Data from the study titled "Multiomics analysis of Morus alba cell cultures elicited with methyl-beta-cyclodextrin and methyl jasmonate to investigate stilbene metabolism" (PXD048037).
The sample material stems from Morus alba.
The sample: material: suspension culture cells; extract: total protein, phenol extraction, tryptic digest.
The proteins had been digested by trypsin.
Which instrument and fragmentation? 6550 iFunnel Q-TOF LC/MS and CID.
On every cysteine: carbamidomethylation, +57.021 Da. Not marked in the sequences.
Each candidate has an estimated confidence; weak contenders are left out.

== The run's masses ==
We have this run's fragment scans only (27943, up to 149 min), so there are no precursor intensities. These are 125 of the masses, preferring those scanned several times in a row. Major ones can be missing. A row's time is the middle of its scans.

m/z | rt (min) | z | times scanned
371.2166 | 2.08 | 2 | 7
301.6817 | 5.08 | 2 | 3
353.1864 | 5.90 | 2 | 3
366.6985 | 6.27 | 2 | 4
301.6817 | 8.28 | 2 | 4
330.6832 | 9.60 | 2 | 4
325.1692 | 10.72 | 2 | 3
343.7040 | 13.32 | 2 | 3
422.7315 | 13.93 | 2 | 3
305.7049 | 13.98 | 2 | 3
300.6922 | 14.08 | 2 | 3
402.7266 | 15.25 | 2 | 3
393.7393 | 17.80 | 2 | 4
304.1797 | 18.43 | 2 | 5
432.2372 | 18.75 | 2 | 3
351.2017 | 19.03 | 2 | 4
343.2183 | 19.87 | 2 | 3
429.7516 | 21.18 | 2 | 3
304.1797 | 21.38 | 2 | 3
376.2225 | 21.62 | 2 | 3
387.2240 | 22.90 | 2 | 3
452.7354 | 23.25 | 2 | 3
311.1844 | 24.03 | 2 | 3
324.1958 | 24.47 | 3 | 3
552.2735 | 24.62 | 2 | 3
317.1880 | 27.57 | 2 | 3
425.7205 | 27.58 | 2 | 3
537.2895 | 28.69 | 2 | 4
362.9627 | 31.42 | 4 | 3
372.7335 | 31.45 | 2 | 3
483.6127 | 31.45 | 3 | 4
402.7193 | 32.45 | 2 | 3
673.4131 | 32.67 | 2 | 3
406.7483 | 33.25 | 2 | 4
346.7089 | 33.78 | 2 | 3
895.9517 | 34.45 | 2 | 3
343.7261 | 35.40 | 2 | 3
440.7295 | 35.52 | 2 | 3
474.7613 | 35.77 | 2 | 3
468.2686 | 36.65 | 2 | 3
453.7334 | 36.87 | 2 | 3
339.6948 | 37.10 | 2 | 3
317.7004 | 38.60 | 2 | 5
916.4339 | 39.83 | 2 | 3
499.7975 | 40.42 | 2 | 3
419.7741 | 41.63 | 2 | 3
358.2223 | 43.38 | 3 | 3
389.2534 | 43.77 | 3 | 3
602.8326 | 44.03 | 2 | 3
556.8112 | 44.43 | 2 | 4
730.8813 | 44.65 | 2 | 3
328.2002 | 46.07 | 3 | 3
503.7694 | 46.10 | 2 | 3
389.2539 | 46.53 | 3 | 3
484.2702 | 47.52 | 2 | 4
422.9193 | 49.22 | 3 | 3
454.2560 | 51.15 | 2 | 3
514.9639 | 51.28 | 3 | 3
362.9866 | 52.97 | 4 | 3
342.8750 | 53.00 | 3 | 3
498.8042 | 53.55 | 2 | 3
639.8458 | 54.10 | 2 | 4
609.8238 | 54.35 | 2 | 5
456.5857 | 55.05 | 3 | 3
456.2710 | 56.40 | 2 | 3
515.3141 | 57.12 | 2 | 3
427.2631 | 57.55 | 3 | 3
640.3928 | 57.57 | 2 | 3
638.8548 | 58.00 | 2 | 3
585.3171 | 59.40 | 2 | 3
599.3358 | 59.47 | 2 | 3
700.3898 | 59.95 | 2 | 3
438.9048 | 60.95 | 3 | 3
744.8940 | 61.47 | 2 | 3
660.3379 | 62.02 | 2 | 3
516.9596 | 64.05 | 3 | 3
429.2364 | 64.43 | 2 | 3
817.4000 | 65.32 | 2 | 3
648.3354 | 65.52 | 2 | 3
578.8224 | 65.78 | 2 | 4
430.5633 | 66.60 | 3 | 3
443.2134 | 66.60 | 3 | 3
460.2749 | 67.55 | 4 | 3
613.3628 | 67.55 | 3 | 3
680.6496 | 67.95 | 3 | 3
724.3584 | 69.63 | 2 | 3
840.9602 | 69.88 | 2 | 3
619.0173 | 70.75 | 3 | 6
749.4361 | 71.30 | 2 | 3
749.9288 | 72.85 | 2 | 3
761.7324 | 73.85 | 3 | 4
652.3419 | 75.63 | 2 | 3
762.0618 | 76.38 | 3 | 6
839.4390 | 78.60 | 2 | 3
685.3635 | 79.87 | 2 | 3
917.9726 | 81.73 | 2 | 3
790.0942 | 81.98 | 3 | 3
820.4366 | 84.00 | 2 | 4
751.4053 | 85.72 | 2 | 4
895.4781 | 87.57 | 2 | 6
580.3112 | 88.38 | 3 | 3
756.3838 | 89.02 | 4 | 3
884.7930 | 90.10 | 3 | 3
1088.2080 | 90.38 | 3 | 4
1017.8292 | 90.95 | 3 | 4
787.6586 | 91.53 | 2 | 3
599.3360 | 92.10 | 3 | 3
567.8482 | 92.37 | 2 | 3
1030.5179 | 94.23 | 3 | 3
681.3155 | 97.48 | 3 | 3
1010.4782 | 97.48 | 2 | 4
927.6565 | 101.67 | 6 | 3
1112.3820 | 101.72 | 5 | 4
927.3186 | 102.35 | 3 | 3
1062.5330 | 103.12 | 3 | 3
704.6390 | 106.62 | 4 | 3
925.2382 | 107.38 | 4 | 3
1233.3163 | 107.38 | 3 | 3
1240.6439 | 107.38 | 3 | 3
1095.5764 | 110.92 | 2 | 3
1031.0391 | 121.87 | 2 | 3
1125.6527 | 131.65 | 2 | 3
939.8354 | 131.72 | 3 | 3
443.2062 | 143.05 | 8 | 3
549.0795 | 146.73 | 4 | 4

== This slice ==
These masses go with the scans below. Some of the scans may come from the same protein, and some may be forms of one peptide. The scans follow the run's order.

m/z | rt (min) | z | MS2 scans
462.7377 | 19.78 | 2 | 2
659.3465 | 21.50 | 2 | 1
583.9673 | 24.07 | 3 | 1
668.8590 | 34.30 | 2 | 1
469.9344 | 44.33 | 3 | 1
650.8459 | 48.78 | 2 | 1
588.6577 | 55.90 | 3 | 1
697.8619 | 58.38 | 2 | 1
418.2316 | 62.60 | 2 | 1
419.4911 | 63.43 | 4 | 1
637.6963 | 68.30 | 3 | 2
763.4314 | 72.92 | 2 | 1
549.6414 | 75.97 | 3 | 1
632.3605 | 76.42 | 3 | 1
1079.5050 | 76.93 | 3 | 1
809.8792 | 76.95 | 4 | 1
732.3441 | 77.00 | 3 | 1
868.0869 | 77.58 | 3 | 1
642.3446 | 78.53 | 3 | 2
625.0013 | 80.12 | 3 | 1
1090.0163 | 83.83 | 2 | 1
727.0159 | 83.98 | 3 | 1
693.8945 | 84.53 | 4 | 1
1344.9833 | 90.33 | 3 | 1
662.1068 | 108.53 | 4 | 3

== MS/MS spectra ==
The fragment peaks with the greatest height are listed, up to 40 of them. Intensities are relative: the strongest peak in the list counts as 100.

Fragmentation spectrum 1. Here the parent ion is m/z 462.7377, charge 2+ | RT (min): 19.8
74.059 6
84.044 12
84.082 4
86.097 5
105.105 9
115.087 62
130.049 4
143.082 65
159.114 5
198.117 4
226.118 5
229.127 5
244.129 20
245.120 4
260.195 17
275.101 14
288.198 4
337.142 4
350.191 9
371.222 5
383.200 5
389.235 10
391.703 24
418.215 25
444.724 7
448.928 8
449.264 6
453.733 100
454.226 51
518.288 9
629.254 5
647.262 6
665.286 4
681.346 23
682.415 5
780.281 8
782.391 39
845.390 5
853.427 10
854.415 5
Peak annotations: y2 (260.195), y3 (389.235), y4 (518.288), y5 (681.346), y6 (782.391), y6++ (391.703), y7 (853.427), b2 (143.082), b3 (244.129), b6 (665.286), y3-H2O (371.222), y7-H2O++ (418.215), b3-H2O (226.118), b6-H2O (647.262), a2 (115.087), precursor-H2O++ (453.733), precursor-NH3++ (454.226), immonium T (74.059), immonium E-H2O (84.044), immonium K-NH3 (84.082), immonium L/I (86.097)
Sequence: AATYEEIK
Estimated probability: 99%
Protein: Glyceraldehyde-3-phosphate dehydrogenase (L484_006727, W9RTC6, Morus notabilis)

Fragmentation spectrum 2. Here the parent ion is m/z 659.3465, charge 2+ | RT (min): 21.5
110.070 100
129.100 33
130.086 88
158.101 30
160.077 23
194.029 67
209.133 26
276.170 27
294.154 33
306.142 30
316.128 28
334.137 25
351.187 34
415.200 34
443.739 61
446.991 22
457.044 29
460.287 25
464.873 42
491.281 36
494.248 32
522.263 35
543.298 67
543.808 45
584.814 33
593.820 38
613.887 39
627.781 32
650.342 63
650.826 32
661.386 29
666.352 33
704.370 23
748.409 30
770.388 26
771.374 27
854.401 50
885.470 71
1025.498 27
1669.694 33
Peak annotations: y6 (661.386), y7 (748.409), y8 (885.470), y10++ (543.298), y11++ (593.820), b3 (334.137), b7 (770.388), b10++ (522.263), y1-H2O (129.100), y1-NH3 (130.086), y11-H2O++ (584.814), b3-H2O (316.128), b4-H2O (415.200), b10-H2O (1025.498), a3 (306.142), precursor-H2O++ (650.342), precursor-NH3++ (650.826), immonium H (110.070)
Sequence: MTTVHSITATQK
Estimated probability: 99%
Protein: Glyceraldehyde-3-phosphate dehydrogenase (L484_006727, W9RTC6, Morus notabilis)

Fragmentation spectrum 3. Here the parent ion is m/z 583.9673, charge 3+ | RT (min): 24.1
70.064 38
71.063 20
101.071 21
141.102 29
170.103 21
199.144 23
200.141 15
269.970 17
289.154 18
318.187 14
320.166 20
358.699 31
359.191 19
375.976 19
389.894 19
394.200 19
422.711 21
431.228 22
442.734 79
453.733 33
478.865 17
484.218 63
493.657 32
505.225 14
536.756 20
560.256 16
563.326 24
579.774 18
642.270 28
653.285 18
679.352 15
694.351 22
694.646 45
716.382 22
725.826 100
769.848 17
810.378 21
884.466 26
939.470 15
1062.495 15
Peak annotations: y4 (431.228), y6 (679.352), b7++ (422.711), immonium P (70.064), immonium Q (101.071)
Sequence: RPNPNQHNIFTAQGR
Estimated probability: 60%
Could also be: other [40%]
Protein: Pectinesterase (L484_011120, W9QFI6, Morus notabilis), if the peptide is right

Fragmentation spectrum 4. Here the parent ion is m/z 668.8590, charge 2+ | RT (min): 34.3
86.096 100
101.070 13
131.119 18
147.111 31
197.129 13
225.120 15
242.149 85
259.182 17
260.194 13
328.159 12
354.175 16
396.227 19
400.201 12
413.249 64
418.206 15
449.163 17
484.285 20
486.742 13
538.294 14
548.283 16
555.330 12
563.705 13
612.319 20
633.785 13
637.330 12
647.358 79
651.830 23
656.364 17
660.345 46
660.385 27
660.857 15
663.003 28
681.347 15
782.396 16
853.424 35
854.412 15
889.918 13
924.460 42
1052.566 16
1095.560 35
Compared with scan 1, this peptide measures about 412.24 Da heavier. Shared peaks include that scan's y2, y5, y6 and y7. Moved by the same mass: scan 1's b2 to 555.330 (b5 here), b3 to 656.364 (b6 here).
Peak annotations: y1 (147.111), y2 (260.194), y5 (681.347), y6 (782.396), y7 (853.424), y8 (924.460), y9 (1095.560), y9++ (548.283), y10++ (612.319), b2 (242.149), b3 (413.249), b4 (484.285), b5 (555.330), b6 (656.364), y7-H2O++ (418.206), b2-NH3 (225.120), b3-NH3 (396.227), b5-NH3 (538.294), precursor-NH3++ (660.345), immonium L/I (86.096), immonium Q (101.070)
Sequence: IQK[+43.0058]AATYEEIK
Estimated probability: 90%
Protein: Glyceraldehyde-3-phosphate dehydrogenase (L484_006727, W9RTC6, Morus notabilis)

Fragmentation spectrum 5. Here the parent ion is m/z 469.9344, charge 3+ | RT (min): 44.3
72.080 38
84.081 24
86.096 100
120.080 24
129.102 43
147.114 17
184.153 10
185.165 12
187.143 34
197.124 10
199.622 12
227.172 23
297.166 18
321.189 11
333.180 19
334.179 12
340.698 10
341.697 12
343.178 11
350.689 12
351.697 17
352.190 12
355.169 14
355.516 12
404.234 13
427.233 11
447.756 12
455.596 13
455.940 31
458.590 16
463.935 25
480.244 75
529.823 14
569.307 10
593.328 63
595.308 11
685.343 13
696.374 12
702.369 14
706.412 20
Peak annotations: y1 (147.114), y3 (333.180), y4 (480.244), y5 (593.328), y5++ (297.166), y6 (706.412), y7++ (404.234), y10++ (569.307), b6 (702.369), b6++ (351.697), y1-H2O (129.102), b6-NH3 (685.343), b6-NH3++ (343.178), precursor-H2O+++ (463.935), immonium V (72.080), immonium K-NH3 (84.081), immonium L/I (86.096), immonium F (120.080)
Sequence: VK[+43.0058]DSKTLLFGEK
Estimated probability: 35%
Could also be: VKDSK[+43.0058]TLLFGEK [30%]; [+43.0058]-VKDSKTLLFGEK [25%]
Localization is not certain.
Protein: Glyceraldehyde-3-phosphate dehydrogenase (L484_006727, W9RTC6, Morus notabilis)

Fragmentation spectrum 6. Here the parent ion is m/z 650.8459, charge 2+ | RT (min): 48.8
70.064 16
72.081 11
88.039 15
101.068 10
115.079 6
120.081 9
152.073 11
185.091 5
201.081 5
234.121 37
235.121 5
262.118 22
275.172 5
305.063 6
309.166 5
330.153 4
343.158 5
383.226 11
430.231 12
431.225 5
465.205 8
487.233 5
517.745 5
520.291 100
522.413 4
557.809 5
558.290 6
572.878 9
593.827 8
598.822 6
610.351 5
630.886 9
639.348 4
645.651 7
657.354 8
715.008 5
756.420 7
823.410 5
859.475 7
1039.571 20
Peak annotations: y4 (430.231), y5 (558.290), y6 (657.354), y7 (756.420), y10 (1039.571), y10++ (520.291), y11++ (593.827), b2 (262.118), y6-H2O (639.348), a2 (234.121), int PS (185.091), int PSVV (383.226), int FPSV (431.225), int PSVVVQ (610.351), immonium P (70.064), immonium V (72.081), immonium F (120.081)
Sequence: NFPSVVVQPGEK
Estimated probability: 99%
Protein: Aldose 1-epimerase (L484_025155, W9RAX4, Morus notabilis)

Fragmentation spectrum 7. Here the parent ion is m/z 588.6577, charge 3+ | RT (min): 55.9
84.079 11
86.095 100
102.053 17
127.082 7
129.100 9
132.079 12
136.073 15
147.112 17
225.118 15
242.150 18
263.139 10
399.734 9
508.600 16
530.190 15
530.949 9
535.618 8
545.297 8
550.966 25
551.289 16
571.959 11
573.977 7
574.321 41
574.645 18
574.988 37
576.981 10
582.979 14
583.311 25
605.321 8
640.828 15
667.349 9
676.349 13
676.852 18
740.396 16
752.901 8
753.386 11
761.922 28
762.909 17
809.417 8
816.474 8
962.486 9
Relative to scan 4, this peptide measures about 427.25 Da heavier. The peaks in common include scan 4's b2 and y1. Moved by the same mass, divided by the ion's charge: scan 4's y9++ to 761.922 (y13++ here).
Peak annotations: y1 (147.112), y7 (816.474), y10++ (605.321), y11++ (640.828), y12++ (676.349), y13++ (761.922), b2 (242.150), b13++ (752.901), b14++ (809.417), y1-H2O (129.100), y7-H2O++ (399.734), y12-H2O++ (667.349), y13-NH3++ (753.386), b2-NH3 (225.118), precursor-NH3+++ (582.979), immonium L/I (86.095), immonium E (102.053), immonium Y (136.073), precursor-NH3+++ isotope (583.311), y12++ isotope (676.852)
Sequence: IQK[+43.0058]AATYEEIKDAIK
Estimated probability: 80%
Could also be: other [20%]
Protein: Glyceraldehyde-3-phosphate dehydrogenase (L484_006727, W9RTC6, Morus notabilis), if the peptide is right

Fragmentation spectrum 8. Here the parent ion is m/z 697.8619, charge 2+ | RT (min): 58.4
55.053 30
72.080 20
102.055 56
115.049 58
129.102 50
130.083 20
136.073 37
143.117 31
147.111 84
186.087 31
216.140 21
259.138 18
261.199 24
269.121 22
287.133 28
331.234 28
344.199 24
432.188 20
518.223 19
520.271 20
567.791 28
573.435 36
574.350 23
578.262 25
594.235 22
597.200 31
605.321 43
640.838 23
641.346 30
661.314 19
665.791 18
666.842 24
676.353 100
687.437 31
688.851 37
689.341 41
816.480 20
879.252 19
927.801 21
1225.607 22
Peak annotations: y1 (147.111), y3 (331.234), y5 (574.350), y6 (687.437), y7 (816.480), y10++ (605.321), y11++ (640.838), b1 (115.049), b2 (186.087), b3 (287.133), y1-H2O (129.102), b3-H2O (269.121), b4-H2O (432.188), a3 (259.138), precursor-H2O++ (688.851), precursor-NH3++ (689.341), immonium E (102.055)
Sequence: [+43.0058]-AATYEEIKDAIK
Estimated probability: 80%
Could also be: other [20%]
Protein: Glyceraldehyde-3-phosphate dehydrogenase (L484_006727, W9RTC6, Morus notabilis), if the peptide is right

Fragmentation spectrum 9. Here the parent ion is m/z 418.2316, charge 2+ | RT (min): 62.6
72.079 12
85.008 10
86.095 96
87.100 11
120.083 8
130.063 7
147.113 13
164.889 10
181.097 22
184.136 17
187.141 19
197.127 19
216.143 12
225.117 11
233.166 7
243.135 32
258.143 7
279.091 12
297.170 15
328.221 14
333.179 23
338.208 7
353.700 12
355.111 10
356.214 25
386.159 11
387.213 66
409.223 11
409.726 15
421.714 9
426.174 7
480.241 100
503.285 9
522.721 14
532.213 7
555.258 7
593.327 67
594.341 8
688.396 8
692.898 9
Peak annotations: y1 (147.113), y3 (333.179), y4 (480.241), y5 (593.327), y5++ (297.170), b2 (243.135), b3 (356.214), b4 (503.285), y2-H2O (258.143), y6-H2O (688.396), b3-H2O (338.208), a3 (328.221), precursor-H2O++ (409.223), precursor-NH3++ (409.726), immonium L/I (86.095), immonium F (120.083)
Sequence: [+27.9949]-TLLFGEK
Estimated probability: 65%
Could also be: T[+27.9949]LLFGEK [15%]; other [20%]
Localization is not certain.
Protein: Glyceraldehyde-3-phosphate dehydrogenase (L484_006727, W9RTC6, Morus notabilis)

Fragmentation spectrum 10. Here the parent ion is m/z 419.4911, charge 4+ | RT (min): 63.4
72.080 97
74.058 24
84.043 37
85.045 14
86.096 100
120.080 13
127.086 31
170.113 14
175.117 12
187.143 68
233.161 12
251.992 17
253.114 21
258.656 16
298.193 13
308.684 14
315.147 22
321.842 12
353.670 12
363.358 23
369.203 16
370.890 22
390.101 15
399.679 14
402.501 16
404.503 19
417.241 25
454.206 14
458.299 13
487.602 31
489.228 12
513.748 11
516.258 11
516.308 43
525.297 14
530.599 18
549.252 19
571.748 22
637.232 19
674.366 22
Peak annotations: y1 (175.117), y3 (369.203), y4 (516.258), y12++ (674.366), y13+++ (487.602), y14+++ (525.297), a1 (74.058), a2 (187.143), immonium V (72.080), immonium E-H2O (84.043), immonium L/I (86.096), immonium F (120.080)
Sequence: TLLFGEKAVTVFGHR
Estimated probability: 90%
Protein: Glyceraldehyde-3-phosphate dehydrogenase (L484_006727, W9RTC6, Morus notabilis)

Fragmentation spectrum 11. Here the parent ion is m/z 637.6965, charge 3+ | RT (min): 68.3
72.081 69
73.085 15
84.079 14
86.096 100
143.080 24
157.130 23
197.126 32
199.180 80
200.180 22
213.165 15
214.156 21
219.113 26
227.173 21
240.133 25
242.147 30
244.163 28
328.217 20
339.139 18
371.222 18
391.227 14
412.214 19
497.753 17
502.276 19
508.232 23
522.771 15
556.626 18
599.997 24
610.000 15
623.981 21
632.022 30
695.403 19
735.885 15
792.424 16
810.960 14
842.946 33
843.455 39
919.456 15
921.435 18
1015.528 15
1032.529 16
Peak annotations: y13++ (735.885), y14++ (792.424), y15++ (842.946), y16+++ (599.997), b2 (227.173), b3 (328.217), a2 (199.180), int SNH (339.139), immonium V (72.081), immonium K-NH3 (84.079), immonium L/I (86.096), immonium V isotope (73.085), y15++ isotope (843.455)
Sequence: LLTISNHVSNILVM[+15.9949]VNK
Estimated probability: 60%
Could also be: other [40%]
Protein: Pectinesterase (L484_011120, W9QFI6, Morus notabilis), if the peptide is right

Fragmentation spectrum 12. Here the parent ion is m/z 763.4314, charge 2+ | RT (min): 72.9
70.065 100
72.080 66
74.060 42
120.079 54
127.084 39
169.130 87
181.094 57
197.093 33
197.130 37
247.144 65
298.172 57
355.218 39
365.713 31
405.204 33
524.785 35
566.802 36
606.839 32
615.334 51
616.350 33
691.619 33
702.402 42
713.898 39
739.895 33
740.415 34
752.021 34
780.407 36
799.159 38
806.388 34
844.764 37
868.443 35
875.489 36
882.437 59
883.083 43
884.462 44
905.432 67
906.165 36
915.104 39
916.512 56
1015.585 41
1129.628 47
Peak annotations: y6 (702.402), y8 (916.512), y9 (1015.585), y10 (1129.628), y13++ (713.898), b2 (197.130), b3 (298.172), immonium P (70.065), immonium V (72.080), immonium T (74.060)
Sequence: VPTVNVS[+27.9949]VVDLTVR
Estimated probability: 60%
Could also be: VPTVNVSVVDLT[+27.9949]VR [25%]; other [15%]
Localization is not certain.
Protein: a variant or close relative of Glyceraldehyde-3-phosphate dehydrogenase (L484_006727, W9RTC6, Morus notabilis)

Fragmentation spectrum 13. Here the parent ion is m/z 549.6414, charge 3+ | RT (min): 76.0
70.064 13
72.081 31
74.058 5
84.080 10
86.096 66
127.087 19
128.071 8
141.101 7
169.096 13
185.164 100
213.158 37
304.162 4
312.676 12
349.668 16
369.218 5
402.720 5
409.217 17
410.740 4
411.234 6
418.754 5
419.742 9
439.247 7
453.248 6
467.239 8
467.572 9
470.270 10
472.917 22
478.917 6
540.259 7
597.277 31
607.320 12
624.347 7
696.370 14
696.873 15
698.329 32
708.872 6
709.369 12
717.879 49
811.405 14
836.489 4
Peak annotations: y3 (409.217), y4 (540.259), y5 (597.277), y6 (698.329), y6++ (349.668), y7 (811.405), y13++ (717.879), y13+++ (478.917), b2 (213.158), b8 (836.489), b8++ (418.754), y13-H2O++ (708.872), y13-NH3++ (709.369), a2 (185.164), int PA-CO (141.101), int PA (169.096), int PALNGK[+43.0058] (624.347), immonium P (70.064), immonium V (72.081), immonium L/I (86.096)
Sequence: VLPALNGK[+43.0058]LTGMSFR
Estimated probability: 40%
Could also be: other [60%]
Protein: Glyceraldehyde-3-phosphate dehydrogenase (L484_006727, W9RTC6, Morus notabilis), if the peptide is right

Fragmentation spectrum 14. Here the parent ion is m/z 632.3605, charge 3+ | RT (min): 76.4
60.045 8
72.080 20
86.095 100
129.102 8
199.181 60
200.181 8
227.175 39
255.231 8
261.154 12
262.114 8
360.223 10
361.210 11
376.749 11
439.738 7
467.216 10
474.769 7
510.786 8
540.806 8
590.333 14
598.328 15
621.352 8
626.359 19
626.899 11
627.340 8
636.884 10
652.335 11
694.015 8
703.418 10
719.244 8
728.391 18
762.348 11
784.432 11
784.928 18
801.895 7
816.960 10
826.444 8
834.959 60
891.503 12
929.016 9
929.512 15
Peak annotations: y2 (261.154), y3 (360.223), y5 (590.333), y6 (703.418), y14++ (784.432), y15++ (834.959), y16++ (891.503), b2 (227.175), y1-H2O (129.102), y15-NH3++ (826.444), a2 (199.181), precursor-H2O+++ (626.359), immonium S (60.045), immonium V (72.080), immonium L/I (86.095), y14++ isotope (784.928)
Sequence: LLTISNHVSNILVMVNK
Estimated probability: 90%
Protein: Pectinesterase (L484_011120, W9QFI6, Morus notabilis)

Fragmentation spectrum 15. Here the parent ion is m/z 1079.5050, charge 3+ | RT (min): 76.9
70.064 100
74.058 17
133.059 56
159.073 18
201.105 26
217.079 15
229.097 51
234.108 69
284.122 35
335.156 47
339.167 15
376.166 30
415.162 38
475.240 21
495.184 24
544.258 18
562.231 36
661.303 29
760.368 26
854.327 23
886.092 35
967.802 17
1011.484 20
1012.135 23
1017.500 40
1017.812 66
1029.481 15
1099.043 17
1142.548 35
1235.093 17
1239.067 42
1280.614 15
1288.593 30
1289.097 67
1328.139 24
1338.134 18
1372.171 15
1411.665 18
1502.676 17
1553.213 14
Peak annotations: y1 (133.059), y2 (234.108), y3 (335.156), y4 (495.184), y8 (854.327), y22++ (1239.067), y23++ (1288.593), y24++ (1338.134), y25++ (1411.665), b3 (284.122), b4 (415.162), b5 (562.231), b6 (661.303), b7 (760.368), b20++ (1142.548), b24++ (1328.139), y2-NH3 (217.079), y14-H2O (1502.676), int PMF (376.166), immonium P (70.064), immonium T (74.058), y23++ isotope (1289.097)
Sequence: DAPMFVVGVNEHEYKPELDIVSNASCTTN
Estimated probability: 90%
Protein: Glyceraldehyde-3-phosphate dehydrogenase (L484_006727, W9RTC6, Morus notabilis)

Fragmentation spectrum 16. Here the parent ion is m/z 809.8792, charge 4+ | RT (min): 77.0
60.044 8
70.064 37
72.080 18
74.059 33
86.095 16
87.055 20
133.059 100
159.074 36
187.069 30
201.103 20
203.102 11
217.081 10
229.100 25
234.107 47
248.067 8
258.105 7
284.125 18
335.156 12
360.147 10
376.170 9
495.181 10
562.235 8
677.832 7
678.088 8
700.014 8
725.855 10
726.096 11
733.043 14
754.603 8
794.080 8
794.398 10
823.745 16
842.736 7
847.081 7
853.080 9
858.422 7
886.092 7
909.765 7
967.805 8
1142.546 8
Same neutral mass as scan 15, at another charge and at about the same time. Shared peaks include scan 15's b3, b5, b20++, y1, y2, y3 and y4.
Peak annotations: y1 (133.059), y2 (234.107), y3 (335.156), y4 (495.181), b2 (187.069), b3 (284.125), b5 (562.235), b20++ (1142.546), y2-NH3 (217.081), a2 (159.074), int PM-CO (201.103), int TT (203.102), int PM (229.100), int SC (248.067), int SNAS (360.147), int PMF (376.170), immonium S (60.044), immonium P (70.064), immonium V (72.080), immonium T (74.059), immonium L/I (86.095), immonium N (87.055)
Sequence: DAPMFVVGVNEHEYKPELDIVSNASCTTN
Estimated probability: 90%
Protein: Glyceraldehyde-3-phosphate dehydrogenase (L484_006727, W9RTC6, Morus notabilis)

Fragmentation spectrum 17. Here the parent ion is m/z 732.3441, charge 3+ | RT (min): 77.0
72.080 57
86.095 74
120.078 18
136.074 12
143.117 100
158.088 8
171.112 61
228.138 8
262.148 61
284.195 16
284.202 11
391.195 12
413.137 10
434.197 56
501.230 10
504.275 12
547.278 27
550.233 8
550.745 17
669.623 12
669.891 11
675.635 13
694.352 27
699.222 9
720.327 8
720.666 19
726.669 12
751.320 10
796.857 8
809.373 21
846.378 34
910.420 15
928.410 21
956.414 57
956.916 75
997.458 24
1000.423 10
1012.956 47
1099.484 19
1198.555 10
Peak annotations: y2 (262.148), y4 (434.197), y5 (547.278), y6 (694.352), y7 (809.373), y8 (910.420), y9 (997.458), y13++ (720.327), y15++ (846.378), y17++ (956.414), y18++ (1012.956), y18+++ (675.635), b2 (171.112), b3 (284.195), b5 (504.275), b9 (1000.423), b10 (1099.484), b11 (1198.555), a2 (143.117), precursor-NH3+++ (726.669), immonium V (72.080), immonium L/I (86.095), immonium F (120.078), immonium Y (136.074), y17++ isotope (956.916)
Sequence: GILGYTEEDVVSTDFIGDSR, carrying a sodium ion in place of a proton (+21.982 Da) at an undetermined site
Estimated probability: 90%
Protein: a variant or close relative of Glyceraldehyde-3-phosphate dehydrogenase (L484_006727, W9RTC6, Morus notabilis)

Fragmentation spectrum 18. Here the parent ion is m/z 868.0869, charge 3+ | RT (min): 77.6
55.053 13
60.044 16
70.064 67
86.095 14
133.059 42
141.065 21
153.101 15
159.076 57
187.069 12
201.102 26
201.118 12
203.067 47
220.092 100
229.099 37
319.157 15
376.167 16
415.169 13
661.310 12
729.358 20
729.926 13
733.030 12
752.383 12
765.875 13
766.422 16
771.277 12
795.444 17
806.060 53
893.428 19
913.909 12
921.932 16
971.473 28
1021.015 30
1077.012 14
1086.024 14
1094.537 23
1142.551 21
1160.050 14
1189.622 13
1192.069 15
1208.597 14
Compared with scan 16, the neutral mass is about 634.25 Da lighter. The peaks in common include scan 16's b2, b20++ and y1.
Peak annotations: y1 (133.059), y2 (220.092), y3 (319.157), y15++ (893.428), y16++ (921.932), y17++ (971.473), y18++ (1021.015), y19++ (1094.537), y20++ (1160.050), y21++ (1208.597), y21+++ (806.060), b2 (187.069), b4 (415.169), b6 (661.310), b19++ (1086.024), b20++ (1142.551), b21++ (1192.069), y2-NH3 (203.067), b19-H2O++ (1077.012), a2 (159.076), int PM-CO (201.102), int PM (229.099), int PMF (376.167), immonium S (60.044), immonium P (70.064), immonium L/I (86.095)
Sequence: DAPMFVVGVNEHEYKPELDIVSN
Estimated probability: 99%
Protein: Glyceraldehyde-3-phosphate dehydrogenase (L484_006727, W9RTC6, Morus notabilis)

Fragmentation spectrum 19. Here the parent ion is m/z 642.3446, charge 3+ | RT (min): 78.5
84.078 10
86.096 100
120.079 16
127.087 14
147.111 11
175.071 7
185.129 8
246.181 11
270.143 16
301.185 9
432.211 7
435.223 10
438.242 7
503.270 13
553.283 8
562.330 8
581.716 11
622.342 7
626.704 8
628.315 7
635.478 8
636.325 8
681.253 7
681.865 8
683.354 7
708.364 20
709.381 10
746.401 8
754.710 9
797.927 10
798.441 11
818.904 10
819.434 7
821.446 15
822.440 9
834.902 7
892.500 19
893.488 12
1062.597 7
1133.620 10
Peak annotations: y1 (147.111), y2 (246.181), y6 (708.364), y7 (821.446), y8 (892.500), y10 (1062.597), y11 (1133.620), y15++ (819.434), b2 (175.071), b4 (435.223), b8++ (432.211), y8-NH3++ (438.242), b3-H2O (270.143), int IA (185.129), immonium L/I (86.096), immonium F (120.079)
Sequence: SSIFDAK[+43.0058]AGIALNSNFVK
Estimated probability: 85%
Could also be: other [15%]
Protein: Glyceraldehyde-3-phosphate dehydrogenase (L484_006727, W9RTC6, Morus notabilis)

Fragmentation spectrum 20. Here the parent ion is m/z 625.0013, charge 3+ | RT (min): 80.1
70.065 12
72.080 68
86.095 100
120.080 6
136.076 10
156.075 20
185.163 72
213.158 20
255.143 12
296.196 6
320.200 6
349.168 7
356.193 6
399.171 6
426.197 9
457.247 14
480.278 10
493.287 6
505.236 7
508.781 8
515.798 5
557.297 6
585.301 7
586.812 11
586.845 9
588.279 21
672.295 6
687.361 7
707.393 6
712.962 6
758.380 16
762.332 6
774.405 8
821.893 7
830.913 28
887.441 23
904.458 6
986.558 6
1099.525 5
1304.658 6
Peak annotations: y1 (156.075), y2 (255.143), y3 (356.193), y5 (588.279), y7 (758.380), y15++ (830.913), b2 (213.158), b7 (774.405), b9 (986.558), b11++ (586.812), a2 (185.163), int NDKF (505.236), immonium V (72.080), immonium L/I (86.095), immonium F (120.080)
Sequence: VINDKFGIVEGLMTTVH
Estimated probability: 99%
Protein: Glyceraldehyde-3-phosphate dehydrogenase (L484_006727, W9RTC6, Morus notabilis)

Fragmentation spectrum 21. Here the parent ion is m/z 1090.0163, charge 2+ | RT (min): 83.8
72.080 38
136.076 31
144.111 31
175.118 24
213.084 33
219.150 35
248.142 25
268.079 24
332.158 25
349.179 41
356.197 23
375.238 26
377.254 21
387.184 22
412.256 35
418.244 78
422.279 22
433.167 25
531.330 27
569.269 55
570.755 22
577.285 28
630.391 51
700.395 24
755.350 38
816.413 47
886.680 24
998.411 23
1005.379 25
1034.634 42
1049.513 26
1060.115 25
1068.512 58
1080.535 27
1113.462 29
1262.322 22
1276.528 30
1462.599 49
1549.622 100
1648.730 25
Peak annotations: y1 (175.118), y3 (349.179), y5 (569.269), y6 (755.350), y9 (1113.462), y10 (1276.528), y11 (1462.599), y12 (1549.622), y13 (1648.730), b3 (418.244), b4 (531.330), b5 (630.391), y3-NH3 (332.158), b6-NH3 (700.395), a2 (219.150), immonium V (72.080), immonium Y (136.076)
Sequence: FVK[+43.0058]LVSWYDNEWGYSSR
Estimated probability: 85%
Could also be: other [15%]
Protein: Glyceraldehyde-3-phosphate dehydrogenase (L484_006727, W9RTC6, Morus notabilis)

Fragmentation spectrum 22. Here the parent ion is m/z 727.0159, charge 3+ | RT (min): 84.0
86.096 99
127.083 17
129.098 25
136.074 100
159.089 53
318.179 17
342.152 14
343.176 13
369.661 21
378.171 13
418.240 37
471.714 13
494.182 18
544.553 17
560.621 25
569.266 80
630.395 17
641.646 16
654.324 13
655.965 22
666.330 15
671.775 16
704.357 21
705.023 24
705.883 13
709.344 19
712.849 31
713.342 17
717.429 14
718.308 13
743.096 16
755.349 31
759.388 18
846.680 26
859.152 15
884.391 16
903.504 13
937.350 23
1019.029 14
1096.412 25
Peak annotations: y5 (569.266), y6 (755.349), y6++ (378.171), y7 (884.391), b3 (418.240), b5 (630.395), b6 (717.429), b7 (903.504), b11++ (712.849), y6-NH3++ (369.661), y9-NH3 (1096.412), immonium L/I (86.096), immonium Y (136.074), immonium W (159.089)
Sequence: [+43.0058]-FVKLVSWYDNEWGYSSR
Estimated probability: 25%
Could also be: FVK[+43.0058]LVSWYDNEWGYSSR [10%]; other [65%]
Localization is not certain.
Protein: Glyceraldehyde-3-phosphate dehydrogenase (L484_006727, W9RTC6, Morus notabilis), if the peptide is right

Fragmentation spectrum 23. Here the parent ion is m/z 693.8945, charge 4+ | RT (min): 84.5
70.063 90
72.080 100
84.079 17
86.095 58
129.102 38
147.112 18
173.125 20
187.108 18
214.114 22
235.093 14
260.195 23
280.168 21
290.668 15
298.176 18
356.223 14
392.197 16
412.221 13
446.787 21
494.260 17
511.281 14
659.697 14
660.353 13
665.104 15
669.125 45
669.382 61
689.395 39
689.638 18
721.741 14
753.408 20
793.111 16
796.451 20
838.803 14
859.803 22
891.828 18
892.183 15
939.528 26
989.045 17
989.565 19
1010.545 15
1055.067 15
Peak annotations: y1 (147.112), y2 (260.195), y16++ (939.528), y17++ (989.045), y17+++ (659.697), y19+++ (721.741), y24+++ (891.828), y24++++ (669.125), b3 (298.176), b5 (511.281), b8 (796.451), b10 (1010.545), y1-H2O (129.102), b3-H2O (280.168), b5-NH3 (494.260), precursor-H2O++++ (689.395), precursor-NH3++++ (689.638), int VS (187.108), immonium P (70.063), immonium V (72.080), immonium K-NH3 (84.079), immonium L/I (86.095), y24++++ isotope (669.382)
Sequence: VPTVNVSVVDLTVRIQKAATYEEIK
Estimated probability: 90%
Protein: a variant or close relative of Glyceraldehyde-3-phosphate dehydrogenase (L484_006727, W9RTC6, Morus notabilis)

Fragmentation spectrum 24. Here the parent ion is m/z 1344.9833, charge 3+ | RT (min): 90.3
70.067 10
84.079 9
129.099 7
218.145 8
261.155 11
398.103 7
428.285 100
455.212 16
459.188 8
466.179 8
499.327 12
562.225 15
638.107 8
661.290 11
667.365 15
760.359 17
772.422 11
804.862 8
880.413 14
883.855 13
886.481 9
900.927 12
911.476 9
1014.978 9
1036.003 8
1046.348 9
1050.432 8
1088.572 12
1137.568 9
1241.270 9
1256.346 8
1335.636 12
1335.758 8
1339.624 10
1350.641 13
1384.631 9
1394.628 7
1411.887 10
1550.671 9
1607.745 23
Peak annotations: y4 (428.285), y5 (499.327), y8 (886.481), y10 (1088.572), y12 (1335.636), y15 (1607.745), y21++ (1137.568), b5 (562.225), b6 (661.290), b7 (760.359), b15++ (880.413), b25-NH3++ (1384.631), int PELD (455.212), int PELDIV (667.365), immonium P (70.067)
Sequence: DAPMFVVGVNEHEYK[+43.0058]PELDIVSNASCTTNCLAPLAK
Estimated probability: 40%
Could also be: other [60%]
Protein: Glyceraldehyde-3-phosphate dehydrogenase (L484_006727, W9RTC6, Morus notabilis), if the peptide is right

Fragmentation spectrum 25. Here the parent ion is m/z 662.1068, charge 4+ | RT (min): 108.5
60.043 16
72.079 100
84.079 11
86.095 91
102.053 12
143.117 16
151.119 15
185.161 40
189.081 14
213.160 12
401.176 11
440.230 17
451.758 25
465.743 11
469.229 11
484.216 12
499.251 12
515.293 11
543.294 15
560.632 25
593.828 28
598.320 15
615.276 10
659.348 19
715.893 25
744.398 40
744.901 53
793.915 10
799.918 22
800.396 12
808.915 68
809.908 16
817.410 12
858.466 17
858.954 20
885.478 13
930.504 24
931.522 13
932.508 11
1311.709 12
Peak annotations: y8 (885.478), y10++ (543.294), y11++ (593.828), y12++ (659.348), y13++ (715.893), y14++ (744.398), y15++ (808.915), y16++ (858.466), b2 (213.160), b7 (817.410), b8 (930.504), b9++ (515.293), y15-H2O++ (799.918), b7-NH3 (800.396), b12-NH3 (1311.709), a2 (185.161), int NDK[+43.0058] (401.176), immonium V (72.079), immonium L/I (86.095), y14++ isotope (744.901)
Sequence: VINDK[+43.0058]FGIVEGLMTTVHSITATQK
Estimated probability: 30%
Could also be: other [70%]
Protein: Glyceraldehyde-3-phosphate dehydrogenase (L484_006727, W9RTC6, Morus notabilis), if the peptide is right

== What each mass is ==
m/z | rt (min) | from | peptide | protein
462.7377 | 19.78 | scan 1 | AATYEEIK | Glyceraldehyde-3-phosphate dehydrogenase (W9RTC6)
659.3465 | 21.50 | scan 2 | MTTVHSITATQK | Glyceraldehyde-3-phosphate dehydrogenase (W9RTC6)
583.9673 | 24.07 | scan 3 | RPNPNQHNIFTAQGR (uncertain) | Pectinesterase (W9QFI6), if the peptide is right
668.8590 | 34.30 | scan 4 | IQK[+43.0058]AATYEEIK | Glyceraldehyde-3-phosphate dehydrogenase (W9RTC6)
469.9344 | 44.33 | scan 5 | VK[+43.0058]DSKTLLFGEK (site uncertain) | Glyceraldehyde-3-phosphate dehydrogenase (W9RTC6)
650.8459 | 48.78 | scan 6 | NFPSVVVQPGEK | Aldose 1-epimerase (W9RAX4)
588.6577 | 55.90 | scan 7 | IQK[+43.0058]AATYEEIKDAIK (uncertain) | Glyceraldehyde-3-phosphate dehydrogenase (W9RTC6), if the peptide is right
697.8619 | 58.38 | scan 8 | [+43.0058]-AATYEEIKDAIK (uncertain) | Glyceraldehyde-3-phosphate dehydrogenase (W9RTC6), if the peptide is right
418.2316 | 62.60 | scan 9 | [+27.9949]-TLLFGEK (site uncertain) | Glyceraldehyde-3-phosphate dehydrogenase (W9RTC6)
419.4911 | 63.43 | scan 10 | TLLFGEKAVTVFGHR | Glyceraldehyde-3-phosphate dehydrogenase (W9RTC6)
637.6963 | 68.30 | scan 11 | LLTISNHVSNILVM[+15.9949]VNK (uncertain) | Pectinesterase (W9QFI6), if the peptide is right
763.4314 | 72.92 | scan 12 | VPTVNVS[+27.9949]VVDLTVR (site uncertain) | a variant or close relative of Glyceraldehyde-3-phosphate dehydrogenase (W9RTC6)
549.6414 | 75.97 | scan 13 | VLPALNGK[+43.0058]LTGMSFR (only a guess) | Glyceraldehyde-3-phosphate dehydrogenase (W9RTC6), if the peptide is right
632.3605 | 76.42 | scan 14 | LLTISNHVSNILVMVNK | Pectinesterase (W9QFI6)
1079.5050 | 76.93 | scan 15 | DAPMFVVGVNEHEYKPELDIVSNASCTTN | Glyceraldehyde-3-phosphate dehydrogenase (W9RTC6)
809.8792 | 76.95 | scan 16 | DAPMFVVGVNEHEYKPELDIVSNASCTTN | Glyceraldehyde-3-phosphate dehydrogenase (W9RTC6)
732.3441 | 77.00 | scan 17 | GILGYTEEDVVSTDFIGDSR + a sodium ion in place of a proton (+21.982 Da) (site open) | a variant or close relative of Glyceraldehyde-3-phosphate dehydrogenase (W9RTC6)
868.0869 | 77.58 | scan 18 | DAPMFVVGVNEHEYKPELDIVSN | Glyceraldehyde-3-phosphate dehydrogenase (W9RTC6)
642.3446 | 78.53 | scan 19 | SSIFDAK[+43.0058]AGIALNSNFVK | Glyceraldehyde-3-phosphate dehydrogenase (W9RTC6)
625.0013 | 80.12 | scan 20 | VINDKFGIVEGLMTTVH | Glyceraldehyde-3-phosphate dehydrogenase (W9RTC6)
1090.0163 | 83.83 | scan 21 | FVK[+43.0058]LVSWYDNEWGYSSR | Glyceraldehyde-3-phosphate dehydrogenase (W9RTC6)
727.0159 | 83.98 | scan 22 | [+43.0058]-FVKLVSWYDNEWGYSSR (only a guess) | Glyceraldehyde-3-phosphate dehydrogenase (W9RTC6), if the peptide is right
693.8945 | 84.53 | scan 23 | VPTVNVSVVDLTVRIQKAATYEEIK | a variant or close relative of Glyceraldehyde-3-phosphate dehydrogenase (W9RTC6)
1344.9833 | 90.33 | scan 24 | DAPMFVVGVNEHEYK[+43.0058]PELDIVSNASCTTNCLAPLAK (only a guess) | Glyceraldehyde-3-phosphate dehydrogenase (W9RTC6), if the peptide is right
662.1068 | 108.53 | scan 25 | VINDK[+43.0058]FGIVEGLMTTVHSITATQK (only a guess) | Glyceraldehyde-3-phosphate dehydrogenase (W9RTC6), if the peptide is right

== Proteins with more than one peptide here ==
- Scans 1, 2, 4, 5, 9, 10, 12, 15, 16, 17, 18, 19, 20, 21 and 23: 14 peptides of Glyceraldehyde-3-phosphate dehydrogenase (L484_006727, W9RTC6, Morus notabilis) or of its close relatives. Scans 7, 8, 13, 22, 24 and 25 may belong here too.